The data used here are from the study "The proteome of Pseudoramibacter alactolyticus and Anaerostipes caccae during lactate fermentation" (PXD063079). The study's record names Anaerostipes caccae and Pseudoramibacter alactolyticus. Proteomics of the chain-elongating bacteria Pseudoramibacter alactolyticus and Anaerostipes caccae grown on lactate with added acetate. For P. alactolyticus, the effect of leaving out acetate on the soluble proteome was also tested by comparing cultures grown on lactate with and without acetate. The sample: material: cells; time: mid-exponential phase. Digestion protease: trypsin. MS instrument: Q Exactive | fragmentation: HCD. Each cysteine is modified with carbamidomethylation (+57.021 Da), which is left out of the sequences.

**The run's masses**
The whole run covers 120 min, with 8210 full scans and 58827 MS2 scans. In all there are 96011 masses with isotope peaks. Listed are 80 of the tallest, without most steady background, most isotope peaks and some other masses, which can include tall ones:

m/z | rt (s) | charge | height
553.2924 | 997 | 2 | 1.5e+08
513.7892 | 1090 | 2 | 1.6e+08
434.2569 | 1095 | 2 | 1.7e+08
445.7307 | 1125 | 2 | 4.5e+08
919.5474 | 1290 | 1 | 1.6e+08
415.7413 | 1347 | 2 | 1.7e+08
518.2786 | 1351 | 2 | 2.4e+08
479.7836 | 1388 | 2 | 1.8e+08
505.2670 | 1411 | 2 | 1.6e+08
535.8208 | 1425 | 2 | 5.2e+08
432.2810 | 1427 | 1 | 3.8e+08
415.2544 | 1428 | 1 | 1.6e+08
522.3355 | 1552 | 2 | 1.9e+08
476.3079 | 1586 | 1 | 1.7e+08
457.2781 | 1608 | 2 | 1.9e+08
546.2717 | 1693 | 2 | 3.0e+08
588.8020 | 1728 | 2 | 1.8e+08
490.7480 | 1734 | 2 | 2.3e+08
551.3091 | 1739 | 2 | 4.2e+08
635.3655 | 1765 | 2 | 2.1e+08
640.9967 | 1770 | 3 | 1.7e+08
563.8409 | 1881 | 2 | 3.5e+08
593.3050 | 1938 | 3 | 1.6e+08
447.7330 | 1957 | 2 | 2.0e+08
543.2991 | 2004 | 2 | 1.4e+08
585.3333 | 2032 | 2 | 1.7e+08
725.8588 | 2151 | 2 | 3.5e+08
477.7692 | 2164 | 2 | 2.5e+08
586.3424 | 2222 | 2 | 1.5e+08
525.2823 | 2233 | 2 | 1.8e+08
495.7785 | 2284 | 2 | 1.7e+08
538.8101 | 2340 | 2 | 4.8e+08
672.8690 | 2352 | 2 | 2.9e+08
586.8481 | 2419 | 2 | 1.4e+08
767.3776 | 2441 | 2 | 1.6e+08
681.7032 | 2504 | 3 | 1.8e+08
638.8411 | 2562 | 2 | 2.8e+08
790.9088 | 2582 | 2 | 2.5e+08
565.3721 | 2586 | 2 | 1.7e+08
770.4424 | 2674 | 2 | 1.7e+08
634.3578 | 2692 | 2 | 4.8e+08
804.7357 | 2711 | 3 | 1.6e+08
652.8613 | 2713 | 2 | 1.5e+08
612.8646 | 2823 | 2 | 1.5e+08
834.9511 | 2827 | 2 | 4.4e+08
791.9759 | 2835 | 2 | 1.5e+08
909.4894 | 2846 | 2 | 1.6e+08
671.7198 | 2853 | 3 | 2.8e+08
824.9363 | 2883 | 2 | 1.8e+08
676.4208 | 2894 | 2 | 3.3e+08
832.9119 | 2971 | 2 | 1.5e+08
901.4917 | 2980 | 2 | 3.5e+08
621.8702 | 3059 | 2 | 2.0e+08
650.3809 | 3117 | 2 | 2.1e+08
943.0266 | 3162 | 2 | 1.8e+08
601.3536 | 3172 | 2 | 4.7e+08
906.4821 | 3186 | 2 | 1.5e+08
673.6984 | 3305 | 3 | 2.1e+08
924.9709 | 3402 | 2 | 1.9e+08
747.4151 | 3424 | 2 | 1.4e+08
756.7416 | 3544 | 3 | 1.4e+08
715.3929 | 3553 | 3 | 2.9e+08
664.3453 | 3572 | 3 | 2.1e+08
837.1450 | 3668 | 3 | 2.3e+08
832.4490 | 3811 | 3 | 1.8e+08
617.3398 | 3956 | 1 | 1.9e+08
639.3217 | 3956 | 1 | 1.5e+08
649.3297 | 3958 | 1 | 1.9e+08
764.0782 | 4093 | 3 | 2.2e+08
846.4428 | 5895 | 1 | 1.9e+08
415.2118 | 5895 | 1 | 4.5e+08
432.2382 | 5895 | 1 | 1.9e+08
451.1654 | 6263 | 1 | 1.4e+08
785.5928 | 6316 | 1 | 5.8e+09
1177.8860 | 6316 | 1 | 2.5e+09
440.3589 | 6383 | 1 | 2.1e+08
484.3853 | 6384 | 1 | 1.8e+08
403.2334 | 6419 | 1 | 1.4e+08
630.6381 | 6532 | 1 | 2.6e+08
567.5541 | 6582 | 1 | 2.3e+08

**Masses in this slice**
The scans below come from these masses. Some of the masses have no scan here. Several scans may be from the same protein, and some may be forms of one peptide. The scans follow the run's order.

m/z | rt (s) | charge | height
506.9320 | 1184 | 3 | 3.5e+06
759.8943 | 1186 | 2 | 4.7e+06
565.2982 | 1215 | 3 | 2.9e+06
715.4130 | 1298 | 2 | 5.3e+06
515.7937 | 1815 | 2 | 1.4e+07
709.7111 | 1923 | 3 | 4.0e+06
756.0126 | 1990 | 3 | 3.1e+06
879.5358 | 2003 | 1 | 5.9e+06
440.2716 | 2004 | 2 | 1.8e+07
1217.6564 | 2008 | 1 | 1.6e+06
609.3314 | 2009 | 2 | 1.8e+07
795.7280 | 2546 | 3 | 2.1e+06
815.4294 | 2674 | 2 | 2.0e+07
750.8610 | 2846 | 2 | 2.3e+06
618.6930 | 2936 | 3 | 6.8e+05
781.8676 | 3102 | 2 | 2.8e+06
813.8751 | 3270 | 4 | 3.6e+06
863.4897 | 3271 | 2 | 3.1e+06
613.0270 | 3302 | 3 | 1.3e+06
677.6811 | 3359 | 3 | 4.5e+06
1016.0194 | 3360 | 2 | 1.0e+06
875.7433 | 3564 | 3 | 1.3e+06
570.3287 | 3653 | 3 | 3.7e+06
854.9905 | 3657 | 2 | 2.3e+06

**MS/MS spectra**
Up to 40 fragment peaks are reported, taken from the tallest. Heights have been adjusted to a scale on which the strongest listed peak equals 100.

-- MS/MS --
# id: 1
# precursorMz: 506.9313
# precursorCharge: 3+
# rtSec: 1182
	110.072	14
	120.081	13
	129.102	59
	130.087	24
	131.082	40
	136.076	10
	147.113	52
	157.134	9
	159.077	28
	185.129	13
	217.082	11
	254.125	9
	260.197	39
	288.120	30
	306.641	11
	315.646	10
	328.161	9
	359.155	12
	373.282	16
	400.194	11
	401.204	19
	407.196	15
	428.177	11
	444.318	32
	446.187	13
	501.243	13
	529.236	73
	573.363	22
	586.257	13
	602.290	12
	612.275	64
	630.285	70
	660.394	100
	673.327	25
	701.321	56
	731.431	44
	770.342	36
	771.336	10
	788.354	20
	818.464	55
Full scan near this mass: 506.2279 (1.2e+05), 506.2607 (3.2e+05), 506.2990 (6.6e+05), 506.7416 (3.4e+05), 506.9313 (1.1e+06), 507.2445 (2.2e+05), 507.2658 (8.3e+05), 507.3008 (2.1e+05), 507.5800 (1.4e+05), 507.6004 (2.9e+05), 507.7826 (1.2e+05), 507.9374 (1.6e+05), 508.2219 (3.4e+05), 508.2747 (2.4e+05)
Identified fragments:
- y1, 147.113
- y2, 260.197
- y3, 373.282
- y4, 444.318
- y5, 573.363
- y6, 660.394
- y7, 731.431
- y8, 818.464
- b3, 400.194
- b4, 529.236
- b5, 630.285
- b5++, 315.646
- b6, 701.321
- b7, 788.354
- y1-H2O, 129.102
- y1-NH3, 130.087
- b2-NH3, 254.125
- b5-H2O, 612.275
- b5-H2O++, 306.641
- b7-H2O, 770.342
- a4, 501.243
- a5, 602.290
- a6, 673.327
- int AS-CO, 131.082
- int AI-CO, 157.134
- int AS, 159.077
- int AI, 185.129
- int SE, 217.082
- int ASE, 288.120
- int ASEA, 359.155
- int SEAI, 401.204
Best hit: NREETASASEAILK (99%)
From: Threonine synthase (thrC, B0MBY8, Anaerostipes caccae)

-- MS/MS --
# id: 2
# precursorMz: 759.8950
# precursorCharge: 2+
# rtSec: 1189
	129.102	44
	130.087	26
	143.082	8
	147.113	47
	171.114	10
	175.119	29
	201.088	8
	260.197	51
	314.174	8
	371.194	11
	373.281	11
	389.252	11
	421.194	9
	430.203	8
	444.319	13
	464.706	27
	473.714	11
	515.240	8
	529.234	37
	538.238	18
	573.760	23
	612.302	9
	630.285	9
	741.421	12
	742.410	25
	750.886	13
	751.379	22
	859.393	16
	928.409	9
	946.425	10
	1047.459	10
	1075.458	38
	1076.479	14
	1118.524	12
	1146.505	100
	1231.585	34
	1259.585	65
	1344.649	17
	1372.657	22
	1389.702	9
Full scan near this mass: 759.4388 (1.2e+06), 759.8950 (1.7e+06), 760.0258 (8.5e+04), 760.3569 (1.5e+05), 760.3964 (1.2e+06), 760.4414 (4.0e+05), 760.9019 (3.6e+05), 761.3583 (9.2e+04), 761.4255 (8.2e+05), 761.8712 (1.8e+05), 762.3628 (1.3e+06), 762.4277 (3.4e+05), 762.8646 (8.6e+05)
Same neutral mass as scan 1, in a different charge state and at about the same time. Shared peaks include that scan's b4, b5, y1, y2, y3 and y4.
Identified fragments:
- y1, 147.113
- y2, 260.197
- y3, 373.281
- y4, 444.319
- b4, 529.234
- b5, 630.285
- b8, 859.393
- b8++, 430.203
- b9, 946.425
- b9++, 473.714
- b10, 1075.458
- b10++, 538.238
- b11, 1146.505
- b11++, 573.760
- b12, 1259.585
- b13, 1372.657
- y1-H2O, 129.102
- y1-NH3, 130.087
- b8-H2O++, 421.194
- b9-H2O, 928.409
- b9-H2O++, 464.706
- a12, 1231.585
- precursor-H2O++, 750.886
- precursor-NH3++, 751.379
- int EA, 201.088
Best hit: NREETASASEAILK (99%)
From: Threonine synthase (thrC, B0MBY8, Anaerostipes caccae)

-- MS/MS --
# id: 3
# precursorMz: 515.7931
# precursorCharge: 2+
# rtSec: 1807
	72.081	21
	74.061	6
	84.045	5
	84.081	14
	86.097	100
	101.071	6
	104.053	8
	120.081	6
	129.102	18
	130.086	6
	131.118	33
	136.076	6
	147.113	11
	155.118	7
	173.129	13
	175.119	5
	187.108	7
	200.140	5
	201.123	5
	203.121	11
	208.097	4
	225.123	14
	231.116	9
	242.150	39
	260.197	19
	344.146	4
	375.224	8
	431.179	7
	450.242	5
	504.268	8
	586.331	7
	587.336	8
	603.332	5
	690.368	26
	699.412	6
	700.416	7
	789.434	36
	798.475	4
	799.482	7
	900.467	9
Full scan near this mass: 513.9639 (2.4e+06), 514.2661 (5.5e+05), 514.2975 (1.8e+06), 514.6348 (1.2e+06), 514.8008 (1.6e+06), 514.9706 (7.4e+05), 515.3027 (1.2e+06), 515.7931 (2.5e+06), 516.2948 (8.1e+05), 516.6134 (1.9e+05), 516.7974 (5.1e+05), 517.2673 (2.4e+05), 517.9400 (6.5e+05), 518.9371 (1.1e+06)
Identified fragments:
- y1, 147.113
- y2, 260.197
- y3, 375.224
- y4, 504.268
- y5, 603.332
- y6, 690.368
- y7, 789.434
- b2, 242.150
- y1-H2O, 129.102
- y1-NH3, 130.086
- y8-NH3, 900.467
- y8-H2O++, 450.242
- b2-NH3, 225.123
- int VS, 187.108
- int VED, 344.146
- int SVED, 431.179
- imm. V, 72.081
- imm. E-H2O, 84.045
- imm. K-NH3, 84.081
- imm. L/I, 86.097
- imm. Q, 101.071
Best hit: LQVSVEDLK (99%)
From: Threonine synthase (thrC, B0MBY8, Anaerostipes caccae)

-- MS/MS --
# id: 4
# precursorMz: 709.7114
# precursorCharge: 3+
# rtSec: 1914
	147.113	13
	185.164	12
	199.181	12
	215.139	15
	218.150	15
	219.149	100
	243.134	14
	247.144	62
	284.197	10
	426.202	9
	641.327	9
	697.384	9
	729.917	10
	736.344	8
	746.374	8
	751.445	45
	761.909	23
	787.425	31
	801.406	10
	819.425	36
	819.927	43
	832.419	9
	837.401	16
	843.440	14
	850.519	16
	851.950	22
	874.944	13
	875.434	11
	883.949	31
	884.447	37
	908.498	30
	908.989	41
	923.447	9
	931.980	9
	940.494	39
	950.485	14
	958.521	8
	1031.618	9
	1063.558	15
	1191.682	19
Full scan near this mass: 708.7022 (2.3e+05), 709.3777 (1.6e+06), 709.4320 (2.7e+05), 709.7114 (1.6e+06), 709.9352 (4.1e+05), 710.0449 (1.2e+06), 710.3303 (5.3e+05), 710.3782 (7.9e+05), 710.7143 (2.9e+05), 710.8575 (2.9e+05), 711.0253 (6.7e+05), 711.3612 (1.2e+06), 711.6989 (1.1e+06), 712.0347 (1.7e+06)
Identified fragments:
- y1, 147.113
- y8, 736.344
- y9, 837.401
- y10, 950.485
- b7++, 426.202
- b9, 1063.558
Best hit: KNHVENEIVILTATSGDTGK via the M+1 peak (80%)
From: Threonine synthase (thrC, B0MBY8, Anaerostipes caccae), if the peptide is right

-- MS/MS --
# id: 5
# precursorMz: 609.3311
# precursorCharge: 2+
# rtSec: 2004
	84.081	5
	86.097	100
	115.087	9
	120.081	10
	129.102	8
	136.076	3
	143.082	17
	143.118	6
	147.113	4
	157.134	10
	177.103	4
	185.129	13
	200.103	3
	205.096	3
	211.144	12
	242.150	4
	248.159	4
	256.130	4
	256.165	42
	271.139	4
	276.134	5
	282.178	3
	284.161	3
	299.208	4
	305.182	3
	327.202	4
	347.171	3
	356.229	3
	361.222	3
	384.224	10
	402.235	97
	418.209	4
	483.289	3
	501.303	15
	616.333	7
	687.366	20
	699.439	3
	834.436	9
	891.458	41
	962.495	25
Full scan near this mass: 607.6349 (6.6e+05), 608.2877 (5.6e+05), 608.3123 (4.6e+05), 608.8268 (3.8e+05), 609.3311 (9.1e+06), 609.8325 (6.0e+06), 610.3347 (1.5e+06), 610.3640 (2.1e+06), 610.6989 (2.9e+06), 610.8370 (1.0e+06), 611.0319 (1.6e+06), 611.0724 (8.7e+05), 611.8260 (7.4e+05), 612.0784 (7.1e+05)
Identified fragments:
- y1, 147.113
- y2, 248.159
- y3, 305.182
- y4, 402.235
- y5, 501.303
- y6, 616.333
- y7, 687.366
- y8, 834.436
- y9, 891.458
- y10, 962.495
- b2, 143.082
- b3, 256.165
- b4, 327.202
- b5, 384.224
- y1-H2O, 129.102
- y5-H2O, 483.289
- a2, 115.087
- a4, 299.208
- a5, 356.229
- int AL-CO, 157.134
- int GF-CO, 177.103
- int AL, 185.129
- int GF, 205.096
- int LAG, 242.150
- int PGT, 256.130
- int AGF, 276.134
- int AGFA, 347.171
- imm. K-NH3, 84.081
- imm. L/I, 86.097
- imm. F, 120.081
Best hit: AALAGFADVPGTK (99%)
From: Threonine synthase (thrC, B0MBY8, Anaerostipes caccae)

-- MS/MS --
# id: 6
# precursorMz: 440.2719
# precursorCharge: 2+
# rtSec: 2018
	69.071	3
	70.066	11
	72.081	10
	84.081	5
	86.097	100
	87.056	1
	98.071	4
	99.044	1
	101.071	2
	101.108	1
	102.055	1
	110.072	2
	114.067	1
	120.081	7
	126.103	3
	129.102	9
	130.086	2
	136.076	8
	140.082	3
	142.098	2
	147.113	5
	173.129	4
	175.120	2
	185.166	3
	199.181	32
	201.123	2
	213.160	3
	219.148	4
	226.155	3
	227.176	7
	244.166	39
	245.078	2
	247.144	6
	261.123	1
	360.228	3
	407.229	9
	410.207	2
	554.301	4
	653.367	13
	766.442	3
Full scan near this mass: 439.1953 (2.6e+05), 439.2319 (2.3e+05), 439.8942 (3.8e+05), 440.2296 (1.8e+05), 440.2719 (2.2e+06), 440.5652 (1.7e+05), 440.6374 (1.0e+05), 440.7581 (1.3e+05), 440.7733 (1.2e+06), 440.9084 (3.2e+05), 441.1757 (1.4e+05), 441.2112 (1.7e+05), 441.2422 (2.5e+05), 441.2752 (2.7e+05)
Identified fragments:
- y1, 147.113
- y2, 244.166
- y3, 407.229
- y4, 554.301
- y5, 653.367
- b2, 227.176
- y1-H2O, 129.102
- y1-NH3, 130.086
- y2-H2O, 226.155
- a2, 199.181
- int IV-CO, 185.166
- int IV, 213.160
- int VF-CO, 219.148
- int VF, 247.144
- int YP, 261.123
- int IVF, 360.228
- int VFY, 410.207
- imm. P, 70.066
- imm. V, 72.081
- imm. K-NH3, 84.081
- imm. L/I, 86.097
- imm. K, 101.108
- imm. F, 120.081
- imm. Y, 136.076
Best hit: IIVFYPK (99%)
From: Threonine synthase (thrC, B0MBY8, Anaerostipes caccae)

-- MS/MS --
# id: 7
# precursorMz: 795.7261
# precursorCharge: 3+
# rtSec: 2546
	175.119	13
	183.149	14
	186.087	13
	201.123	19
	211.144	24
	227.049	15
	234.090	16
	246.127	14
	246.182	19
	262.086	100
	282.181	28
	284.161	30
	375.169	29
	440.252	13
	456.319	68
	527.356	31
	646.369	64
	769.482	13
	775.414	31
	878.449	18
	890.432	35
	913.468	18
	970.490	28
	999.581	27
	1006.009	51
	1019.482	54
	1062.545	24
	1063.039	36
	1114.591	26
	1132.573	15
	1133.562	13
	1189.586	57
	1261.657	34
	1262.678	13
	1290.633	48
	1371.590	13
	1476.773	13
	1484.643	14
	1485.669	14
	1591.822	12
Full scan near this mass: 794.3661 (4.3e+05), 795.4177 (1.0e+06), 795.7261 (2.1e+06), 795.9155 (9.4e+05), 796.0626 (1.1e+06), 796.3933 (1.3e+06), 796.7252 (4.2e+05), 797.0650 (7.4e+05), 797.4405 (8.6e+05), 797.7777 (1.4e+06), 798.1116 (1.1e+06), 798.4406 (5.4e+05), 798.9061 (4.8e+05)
Identified fragments:
- y2, 246.182
- y4, 456.319
- y5, 527.356
- y7, 769.482
- y9, 999.581
- y10, 1114.591
- y11, 1261.657
- y13, 1476.773
- y14, 1591.822
- y16++, 913.468
- y17++, 970.490
- y18++, 1006.009
- y19++, 1062.545
- b2, 262.086
- b3, 375.169
- y20-H2O++, 1133.562
- a2, 234.090
- int PI-CO, 183.149
- int AN, 186.087
- int PI, 211.144
- int IAP, 282.181
- y19++ 13C, 1063.039
Best hit: TCIANAYDSKFDTEEIAPIVK (99%)
From: Threonine synthase (thrC, B0MBY8, Anaerostipes caccae)
Further peaks fit a co-eluting peptide: ISVTGLEDEPGVAFR, 2+, precursor 795.41. Ions: y1 175.119, b2 201.123, y6 646.369, y7 775.414, y8 890.432, y9 1019.482, y11 1189.586, y12 1290.633

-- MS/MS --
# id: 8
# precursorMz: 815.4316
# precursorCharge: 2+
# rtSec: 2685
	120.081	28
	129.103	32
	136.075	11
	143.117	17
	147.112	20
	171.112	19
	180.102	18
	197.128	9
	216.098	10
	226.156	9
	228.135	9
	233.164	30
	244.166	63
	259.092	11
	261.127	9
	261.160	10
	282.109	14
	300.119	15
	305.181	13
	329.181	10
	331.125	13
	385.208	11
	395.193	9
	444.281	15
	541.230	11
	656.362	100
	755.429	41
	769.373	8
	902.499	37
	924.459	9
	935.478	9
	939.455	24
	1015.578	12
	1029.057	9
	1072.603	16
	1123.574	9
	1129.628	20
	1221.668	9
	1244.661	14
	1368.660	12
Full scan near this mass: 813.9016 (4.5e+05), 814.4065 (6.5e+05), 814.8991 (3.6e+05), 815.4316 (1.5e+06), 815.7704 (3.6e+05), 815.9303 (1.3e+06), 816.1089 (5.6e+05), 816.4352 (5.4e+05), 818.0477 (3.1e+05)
Identified fragments:
- y1, 147.112
- y2, 244.166
- y4, 444.281
- y6, 656.362
- y7, 755.429
- y8, 902.499
- y9, 1015.578
- y10, 1072.603
- y11, 1129.628
- y12, 1244.661
- b2, 171.112
- y1-H2O, 129.103
- y2-H2O, 226.156
- b6-NH3, 541.230
- a2, 143.117
- int VP, 197.128
- int TN, 216.098
- int GGL, 228.135
- int LF-CO, 233.164
- int LF, 261.160
- int PDS-H2O, 282.109
- int PDS, 300.119
- int LTN, 329.181
- int TND, 331.125
- imm. F, 120.081
Best hit: GLTNDGGLFVPDSIPK (99%)
From: Threonine synthase (thrC, B0MBY8, Anaerostipes caccae)

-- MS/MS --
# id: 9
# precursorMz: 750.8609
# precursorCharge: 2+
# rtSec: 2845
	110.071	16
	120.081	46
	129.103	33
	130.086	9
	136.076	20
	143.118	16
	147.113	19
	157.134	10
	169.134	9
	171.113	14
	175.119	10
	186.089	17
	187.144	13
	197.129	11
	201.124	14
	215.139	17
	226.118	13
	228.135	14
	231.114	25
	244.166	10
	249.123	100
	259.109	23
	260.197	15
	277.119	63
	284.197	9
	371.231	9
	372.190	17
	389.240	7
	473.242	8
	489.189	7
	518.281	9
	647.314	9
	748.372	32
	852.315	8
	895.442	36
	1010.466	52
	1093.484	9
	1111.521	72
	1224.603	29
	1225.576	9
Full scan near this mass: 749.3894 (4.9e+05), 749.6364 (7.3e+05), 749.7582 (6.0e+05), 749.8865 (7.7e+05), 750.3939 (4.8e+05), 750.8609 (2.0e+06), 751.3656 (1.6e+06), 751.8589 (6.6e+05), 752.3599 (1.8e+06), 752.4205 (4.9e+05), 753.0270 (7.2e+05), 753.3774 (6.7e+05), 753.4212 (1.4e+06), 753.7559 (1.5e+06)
Identified fragments:
- y1, 147.113
- y2, 260.197
- y3, 389.240
- y4, 518.281
- y6, 748.372
- y7, 895.442
- y8, 1010.466
- y9, 1111.521
- y10, 1224.603
- b2, 277.119
- y1-H2O, 129.103
- y1-NH3, 130.086
- y3-H2O, 371.231
- b2-H2O, 259.109
- b3-H2O, 372.190
- b4-H2O, 473.242
- a2, 249.123
- int LT-CO, 187.144
- int LT-H2O, 197.129
- int LT, 215.139
- imm. F, 120.081
Best hit: EFLTDFTEEELK (99%)
From: Threonine synthase (thrC, B0MBY8, Anaerostipes caccae)

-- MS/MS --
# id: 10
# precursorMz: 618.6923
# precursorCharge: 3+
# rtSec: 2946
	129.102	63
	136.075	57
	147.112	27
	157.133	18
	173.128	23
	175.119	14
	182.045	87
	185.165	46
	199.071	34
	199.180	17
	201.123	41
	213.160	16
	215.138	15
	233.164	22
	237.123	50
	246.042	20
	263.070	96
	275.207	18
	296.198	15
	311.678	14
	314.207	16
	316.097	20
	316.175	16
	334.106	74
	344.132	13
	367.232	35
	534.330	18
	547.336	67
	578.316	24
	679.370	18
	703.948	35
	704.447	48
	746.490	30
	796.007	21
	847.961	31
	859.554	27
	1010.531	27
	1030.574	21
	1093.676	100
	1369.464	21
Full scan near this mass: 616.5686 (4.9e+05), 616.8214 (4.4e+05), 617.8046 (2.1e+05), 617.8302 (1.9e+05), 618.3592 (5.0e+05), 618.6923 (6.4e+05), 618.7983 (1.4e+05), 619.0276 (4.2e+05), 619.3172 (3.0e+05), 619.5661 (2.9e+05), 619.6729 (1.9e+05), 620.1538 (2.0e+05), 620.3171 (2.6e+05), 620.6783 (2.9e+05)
Identified fragments:
- y1, 147.112
- y2, 275.207
- y5, 534.330
- y7, 746.490
- y8, 859.554
- y10, 1093.676
- y10++, 547.336
- y13++, 703.948
- y15++, 796.007
- b2, 263.070
- b3, 334.106
- y1-H2O, 129.102
- b2-CH4SO, 199.071
- b3-H2O, 316.097
- int LSI-H2O, 296.198
- int LSI, 314.207
- y13++ 13C, 704.447
Best hit: DM[Oxidation]ALSILPHLLVTSAKK via the M+1 peak (99%)
From: Threonine synthase (thrC, B0MBY8, Anaerostipes caccae)

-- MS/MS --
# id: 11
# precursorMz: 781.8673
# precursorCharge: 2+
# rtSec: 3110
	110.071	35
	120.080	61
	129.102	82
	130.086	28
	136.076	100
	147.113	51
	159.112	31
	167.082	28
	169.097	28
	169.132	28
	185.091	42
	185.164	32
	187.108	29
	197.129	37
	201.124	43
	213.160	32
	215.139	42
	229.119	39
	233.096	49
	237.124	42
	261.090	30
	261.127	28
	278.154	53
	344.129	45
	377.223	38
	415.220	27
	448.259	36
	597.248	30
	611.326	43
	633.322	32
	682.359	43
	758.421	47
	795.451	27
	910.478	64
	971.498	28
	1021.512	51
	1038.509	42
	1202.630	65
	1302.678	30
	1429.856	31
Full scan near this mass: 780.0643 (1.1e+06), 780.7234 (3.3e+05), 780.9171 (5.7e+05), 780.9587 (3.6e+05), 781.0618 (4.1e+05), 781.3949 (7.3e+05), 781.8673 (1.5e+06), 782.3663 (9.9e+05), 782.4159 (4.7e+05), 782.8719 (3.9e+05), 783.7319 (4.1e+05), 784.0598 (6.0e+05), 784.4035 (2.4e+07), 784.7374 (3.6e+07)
Identified fragments:
- y1, 147.113
- y2, 278.154
- y3, 377.223
- y4, 448.259
- y5, 611.326
- y6, 682.359
- y7, 795.451
- y8, 910.478
- b2, 261.090
- y1-H2O, 129.102
- y1-NH3, 130.086
- y2-NH3, 261.127
- y9-NH3, 1021.512
- b3-H2O, 344.129
- a2, 233.096
- int DI-CO, 201.124
- int DI, 229.119
- imm. Y, 136.076
Best hit: EMTYQDIAYAVMK (99%)
From: Threonine synthase (thrC, B0MBY8, Anaerostipes caccae)

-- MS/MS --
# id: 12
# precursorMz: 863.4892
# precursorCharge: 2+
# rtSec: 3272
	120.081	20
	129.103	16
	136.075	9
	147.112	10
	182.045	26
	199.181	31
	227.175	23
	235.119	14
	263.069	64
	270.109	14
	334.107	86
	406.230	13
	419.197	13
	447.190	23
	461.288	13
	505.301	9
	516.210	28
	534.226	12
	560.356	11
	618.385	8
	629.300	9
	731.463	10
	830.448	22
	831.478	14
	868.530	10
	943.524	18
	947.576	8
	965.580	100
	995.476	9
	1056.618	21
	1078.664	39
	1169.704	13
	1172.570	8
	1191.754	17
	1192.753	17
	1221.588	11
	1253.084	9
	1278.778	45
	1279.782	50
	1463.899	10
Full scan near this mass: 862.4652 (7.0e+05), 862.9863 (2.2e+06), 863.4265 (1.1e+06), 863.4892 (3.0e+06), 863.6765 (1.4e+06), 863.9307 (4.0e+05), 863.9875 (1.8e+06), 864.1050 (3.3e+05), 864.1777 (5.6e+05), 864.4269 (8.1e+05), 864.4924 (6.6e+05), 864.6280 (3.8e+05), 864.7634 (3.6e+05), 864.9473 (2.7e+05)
Identified fragments:
- y1, 147.112
- y4, 406.230
- y5, 505.301
- y6, 618.385
- y7, 731.463
- y8, 868.530
- y9, 965.580
- y10, 1078.664
- y11, 1191.754
- y12, 1278.778
- b2, 263.069
- b3, 334.107
- b4, 447.190
- b5, 534.226
- y1-H2O, 129.103
- y9-H2O, 947.576
- b3-CH4SO, 270.109
- b5-H2O, 516.210
- b6-H2O, 629.300
- a4, 419.197
- int IL-CO, 199.181
- int IL, 227.175
- int PH, 235.119
- int ILPH, 461.288
- int PHLLV, 560.356
- y11 13C, 1192.753
- y12 13C, 1279.782
Best hit: DM[Oxidation]ALSILPHLLVTSAK via the M+1 peak (99%)
From: Threonine synthase (thrC, B0MBY8, Anaerostipes caccae)

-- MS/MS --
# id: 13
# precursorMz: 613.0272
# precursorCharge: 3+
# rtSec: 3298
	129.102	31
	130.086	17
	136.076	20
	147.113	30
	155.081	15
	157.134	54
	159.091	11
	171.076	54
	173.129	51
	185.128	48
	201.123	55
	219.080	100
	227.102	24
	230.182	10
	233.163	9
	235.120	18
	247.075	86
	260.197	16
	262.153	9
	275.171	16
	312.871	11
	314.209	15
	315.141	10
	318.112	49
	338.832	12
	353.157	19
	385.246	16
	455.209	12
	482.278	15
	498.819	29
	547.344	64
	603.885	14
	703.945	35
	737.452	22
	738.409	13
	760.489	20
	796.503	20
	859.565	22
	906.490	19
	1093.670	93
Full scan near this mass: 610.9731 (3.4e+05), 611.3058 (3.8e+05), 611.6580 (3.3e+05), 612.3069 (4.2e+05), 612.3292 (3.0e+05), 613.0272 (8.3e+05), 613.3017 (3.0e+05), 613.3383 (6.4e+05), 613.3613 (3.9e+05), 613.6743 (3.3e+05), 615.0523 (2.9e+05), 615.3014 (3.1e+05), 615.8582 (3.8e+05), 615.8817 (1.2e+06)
Identified fragments:
- y1, 147.113
- y8, 859.565
- y9++, 498.819
- y10, 1093.670
- y10++, 547.344
- y11++, 603.885
- y13++, 703.945
- y14++, 760.489
- b2, 247.075
- b3, 318.112
- y1-H2O, 129.102
- y1-NH3, 130.086
- a2, 219.080
- int AL-CO, 157.134
- int LS-CO, 173.129
- int AL, 185.128
- int LS, 201.123
- int PH, 235.120
- int LSI, 314.209
- int ALSI, 385.246
Best hit: DMALSILPHLLVTSAKK (99%)
From: Threonine synthase (thrC, B0MBY8, Anaerostipes caccae)

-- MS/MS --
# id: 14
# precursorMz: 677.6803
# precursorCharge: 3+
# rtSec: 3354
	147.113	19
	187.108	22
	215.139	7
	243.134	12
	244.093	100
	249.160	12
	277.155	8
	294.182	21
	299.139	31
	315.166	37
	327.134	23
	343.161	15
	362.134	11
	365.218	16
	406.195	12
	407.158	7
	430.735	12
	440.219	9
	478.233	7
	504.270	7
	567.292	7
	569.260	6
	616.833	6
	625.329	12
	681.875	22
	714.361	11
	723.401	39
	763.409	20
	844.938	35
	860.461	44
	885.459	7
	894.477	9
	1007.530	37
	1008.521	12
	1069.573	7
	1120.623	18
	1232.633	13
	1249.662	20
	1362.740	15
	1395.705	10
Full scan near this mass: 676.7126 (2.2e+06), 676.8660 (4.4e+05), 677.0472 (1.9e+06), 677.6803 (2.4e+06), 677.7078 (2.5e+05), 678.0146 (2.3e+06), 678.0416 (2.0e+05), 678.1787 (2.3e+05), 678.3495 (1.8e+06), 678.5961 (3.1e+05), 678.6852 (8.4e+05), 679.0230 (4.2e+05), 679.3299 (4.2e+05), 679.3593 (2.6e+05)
Identified fragments:
- y1, 147.113
- y2, 294.182
- y3, 365.218
- y7, 723.401
- y8, 860.461
- y8++, 430.735
- y9, 1007.530
- y9++, 504.270
- y10, 1120.623
- y11, 1249.662
- y11++, 625.329
- y12, 1362.740
- y12++, 681.875
- y13++, 763.409
- y14++, 844.938
- y15++, 894.477
- b3, 244.093
- b4, 343.161
- y2-NH3, 277.155
- y11-NH3, 1232.633
- y15-H2O++, 885.459
- a4, 315.166
- int TI, 215.139
- int LE, 243.134
- int YY-CO, 299.139
- int YY, 327.134
- int YLE, 406.195
- int YYL, 440.219
- int YYLE, 569.260
Best hit: AGDVYYLELFHGSTIAFK (99%)
From: Threonine synthase (thrC, B0MBY8, Anaerostipes caccae)

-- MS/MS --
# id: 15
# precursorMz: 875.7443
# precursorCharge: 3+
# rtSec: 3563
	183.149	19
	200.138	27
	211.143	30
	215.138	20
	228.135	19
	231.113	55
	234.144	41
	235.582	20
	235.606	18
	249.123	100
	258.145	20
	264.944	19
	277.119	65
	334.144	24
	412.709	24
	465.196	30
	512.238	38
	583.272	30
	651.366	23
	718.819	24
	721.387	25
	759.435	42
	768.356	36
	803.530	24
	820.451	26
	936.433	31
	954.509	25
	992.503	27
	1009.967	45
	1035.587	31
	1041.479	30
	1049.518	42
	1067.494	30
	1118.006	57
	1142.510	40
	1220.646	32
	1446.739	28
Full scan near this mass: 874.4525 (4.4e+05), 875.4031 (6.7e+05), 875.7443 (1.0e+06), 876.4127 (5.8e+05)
Identified fragments:
- y2, 234.144
- y4, 512.238
- y5, 583.272
- y7, 768.356
- y9, 1041.479
- y10, 1142.510
- y16++, 936.433
- y17++, 1009.967
- y18++, 1067.494
- y19++, 1118.006
- b2, 277.119
- a2, 249.123
- int LT, 215.138
- int TDFT, 465.196
Best hit: EFLTDFTEEELKTCIANAYDSK via the M+1 peak (99%)
From: Threonine synthase (thrC, B0MBY8, Anaerostipes caccae)

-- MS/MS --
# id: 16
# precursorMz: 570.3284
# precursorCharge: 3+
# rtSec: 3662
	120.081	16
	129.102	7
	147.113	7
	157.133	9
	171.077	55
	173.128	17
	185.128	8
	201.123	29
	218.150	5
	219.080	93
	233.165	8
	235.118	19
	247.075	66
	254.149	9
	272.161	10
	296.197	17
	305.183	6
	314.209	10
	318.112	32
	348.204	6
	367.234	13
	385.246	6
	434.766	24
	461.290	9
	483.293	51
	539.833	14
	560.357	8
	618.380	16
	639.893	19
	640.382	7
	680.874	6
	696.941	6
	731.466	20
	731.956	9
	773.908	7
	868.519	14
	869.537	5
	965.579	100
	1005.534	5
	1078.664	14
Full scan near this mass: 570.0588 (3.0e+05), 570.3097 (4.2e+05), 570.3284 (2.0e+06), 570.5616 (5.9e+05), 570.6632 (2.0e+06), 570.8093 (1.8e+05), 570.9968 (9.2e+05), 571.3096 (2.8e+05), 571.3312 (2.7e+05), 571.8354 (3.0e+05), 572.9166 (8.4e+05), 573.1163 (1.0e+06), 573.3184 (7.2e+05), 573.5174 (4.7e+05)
Compared with scan 13, the neutral mass is about 128.10 Da lighter. The peaks in common include scan 13's b2, b3 and y1. Shifted by that mass, divided by the ion's charge: that scan's y8 to 731.466 (y7 here), y9++ to 434.766 (y8++ here), y10 to 965.579 (y9 here), y10++ to 483.293 (y9++ here), y11++ to 539.833 (y10++ here).
Identified fragments:
- y1, 147.113
- y2, 218.150
- y3, 305.183
- y6, 618.380
- y7, 731.466
- y8, 868.519
- y8++, 434.766
- y9, 965.579
- y9++, 483.293
- y10, 1078.664
- y10++, 539.833
- y12++, 639.893
- y14++, 731.956
- b2, 247.075
- b3, 318.112
- y1-H2O, 129.102
- y2-NH3, 201.123
- a2, 219.080
- int AL-CO, 157.133
- int AL, 185.128
- int PH, 235.118
- int ALS-H2O, 254.149
- int ALS, 272.161
- int LSI-H2O, 296.197
- int LSI, 314.209
- int LPH, 348.204
- int ALSI, 385.246
- int ILPH, 461.290
- int PHLLV, 560.357
Best hit: DMALSILPHLLVTSAK (99%)
From: Threonine synthase (thrC, B0MBY8, Anaerostipes caccae)

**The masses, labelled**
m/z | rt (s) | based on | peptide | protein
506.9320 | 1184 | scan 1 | NREETASASEAILK | thrC
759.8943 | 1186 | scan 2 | NREETASASEAILK | thrC
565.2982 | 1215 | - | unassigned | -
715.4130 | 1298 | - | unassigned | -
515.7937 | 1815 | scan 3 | LQVSVEDLK | thrC
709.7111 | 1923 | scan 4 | KNHVENEIVILTATSGDTGK via the M+1 peak (uncertain) | thrC, if the peptide is right
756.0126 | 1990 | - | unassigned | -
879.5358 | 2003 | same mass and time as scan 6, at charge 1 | IIVFYPK | thrC
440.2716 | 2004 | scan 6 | IIVFYPK | thrC
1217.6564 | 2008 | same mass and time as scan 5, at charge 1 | AALAGFADVPGTK | thrC
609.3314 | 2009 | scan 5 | AALAGFADVPGTK | thrC
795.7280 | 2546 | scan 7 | TCIANAYDSKFDTEEIAPIVK | thrC
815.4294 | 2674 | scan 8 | GLTNDGGLFVPDSIPK | thrC
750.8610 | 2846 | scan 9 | EFLTDFTEEELK | thrC
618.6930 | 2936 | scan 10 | DM[Oxidation]ALSILPHLLVTSAKK via the M+1 peak | thrC
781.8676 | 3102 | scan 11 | EMTYQDIAYAVMK | thrC
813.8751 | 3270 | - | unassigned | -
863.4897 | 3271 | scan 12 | DM[Oxidation]ALSILPHLLVTSAK via the M+1 peak | thrC
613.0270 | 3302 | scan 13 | DMALSILPHLLVTSAKK | thrC
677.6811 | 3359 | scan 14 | AGDVYYLELFHGSTIAFK | thrC
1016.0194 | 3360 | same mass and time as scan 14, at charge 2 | AGDVYYLELFHGSTIAFK | thrC
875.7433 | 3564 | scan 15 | EFLTDFTEEELKTCIANAYDSK via the M+1 peak | thrC
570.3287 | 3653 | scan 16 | DMALSILPHLLVTSAK | thrC
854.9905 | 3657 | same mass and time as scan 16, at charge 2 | DMALSILPHLLVTSAK | thrC

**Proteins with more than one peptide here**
- Scans 1, 2, 3, 5, 6, 7, 8, 9, 10, 11, 12, 13, 14, 15 and 16: 12 peptides of Threonine synthase (thrC, B0MBY8, Anaerostipes caccae). These scans cover residues 10-129 and 149-168 of its 495 residues. Scan 4 may belong here too.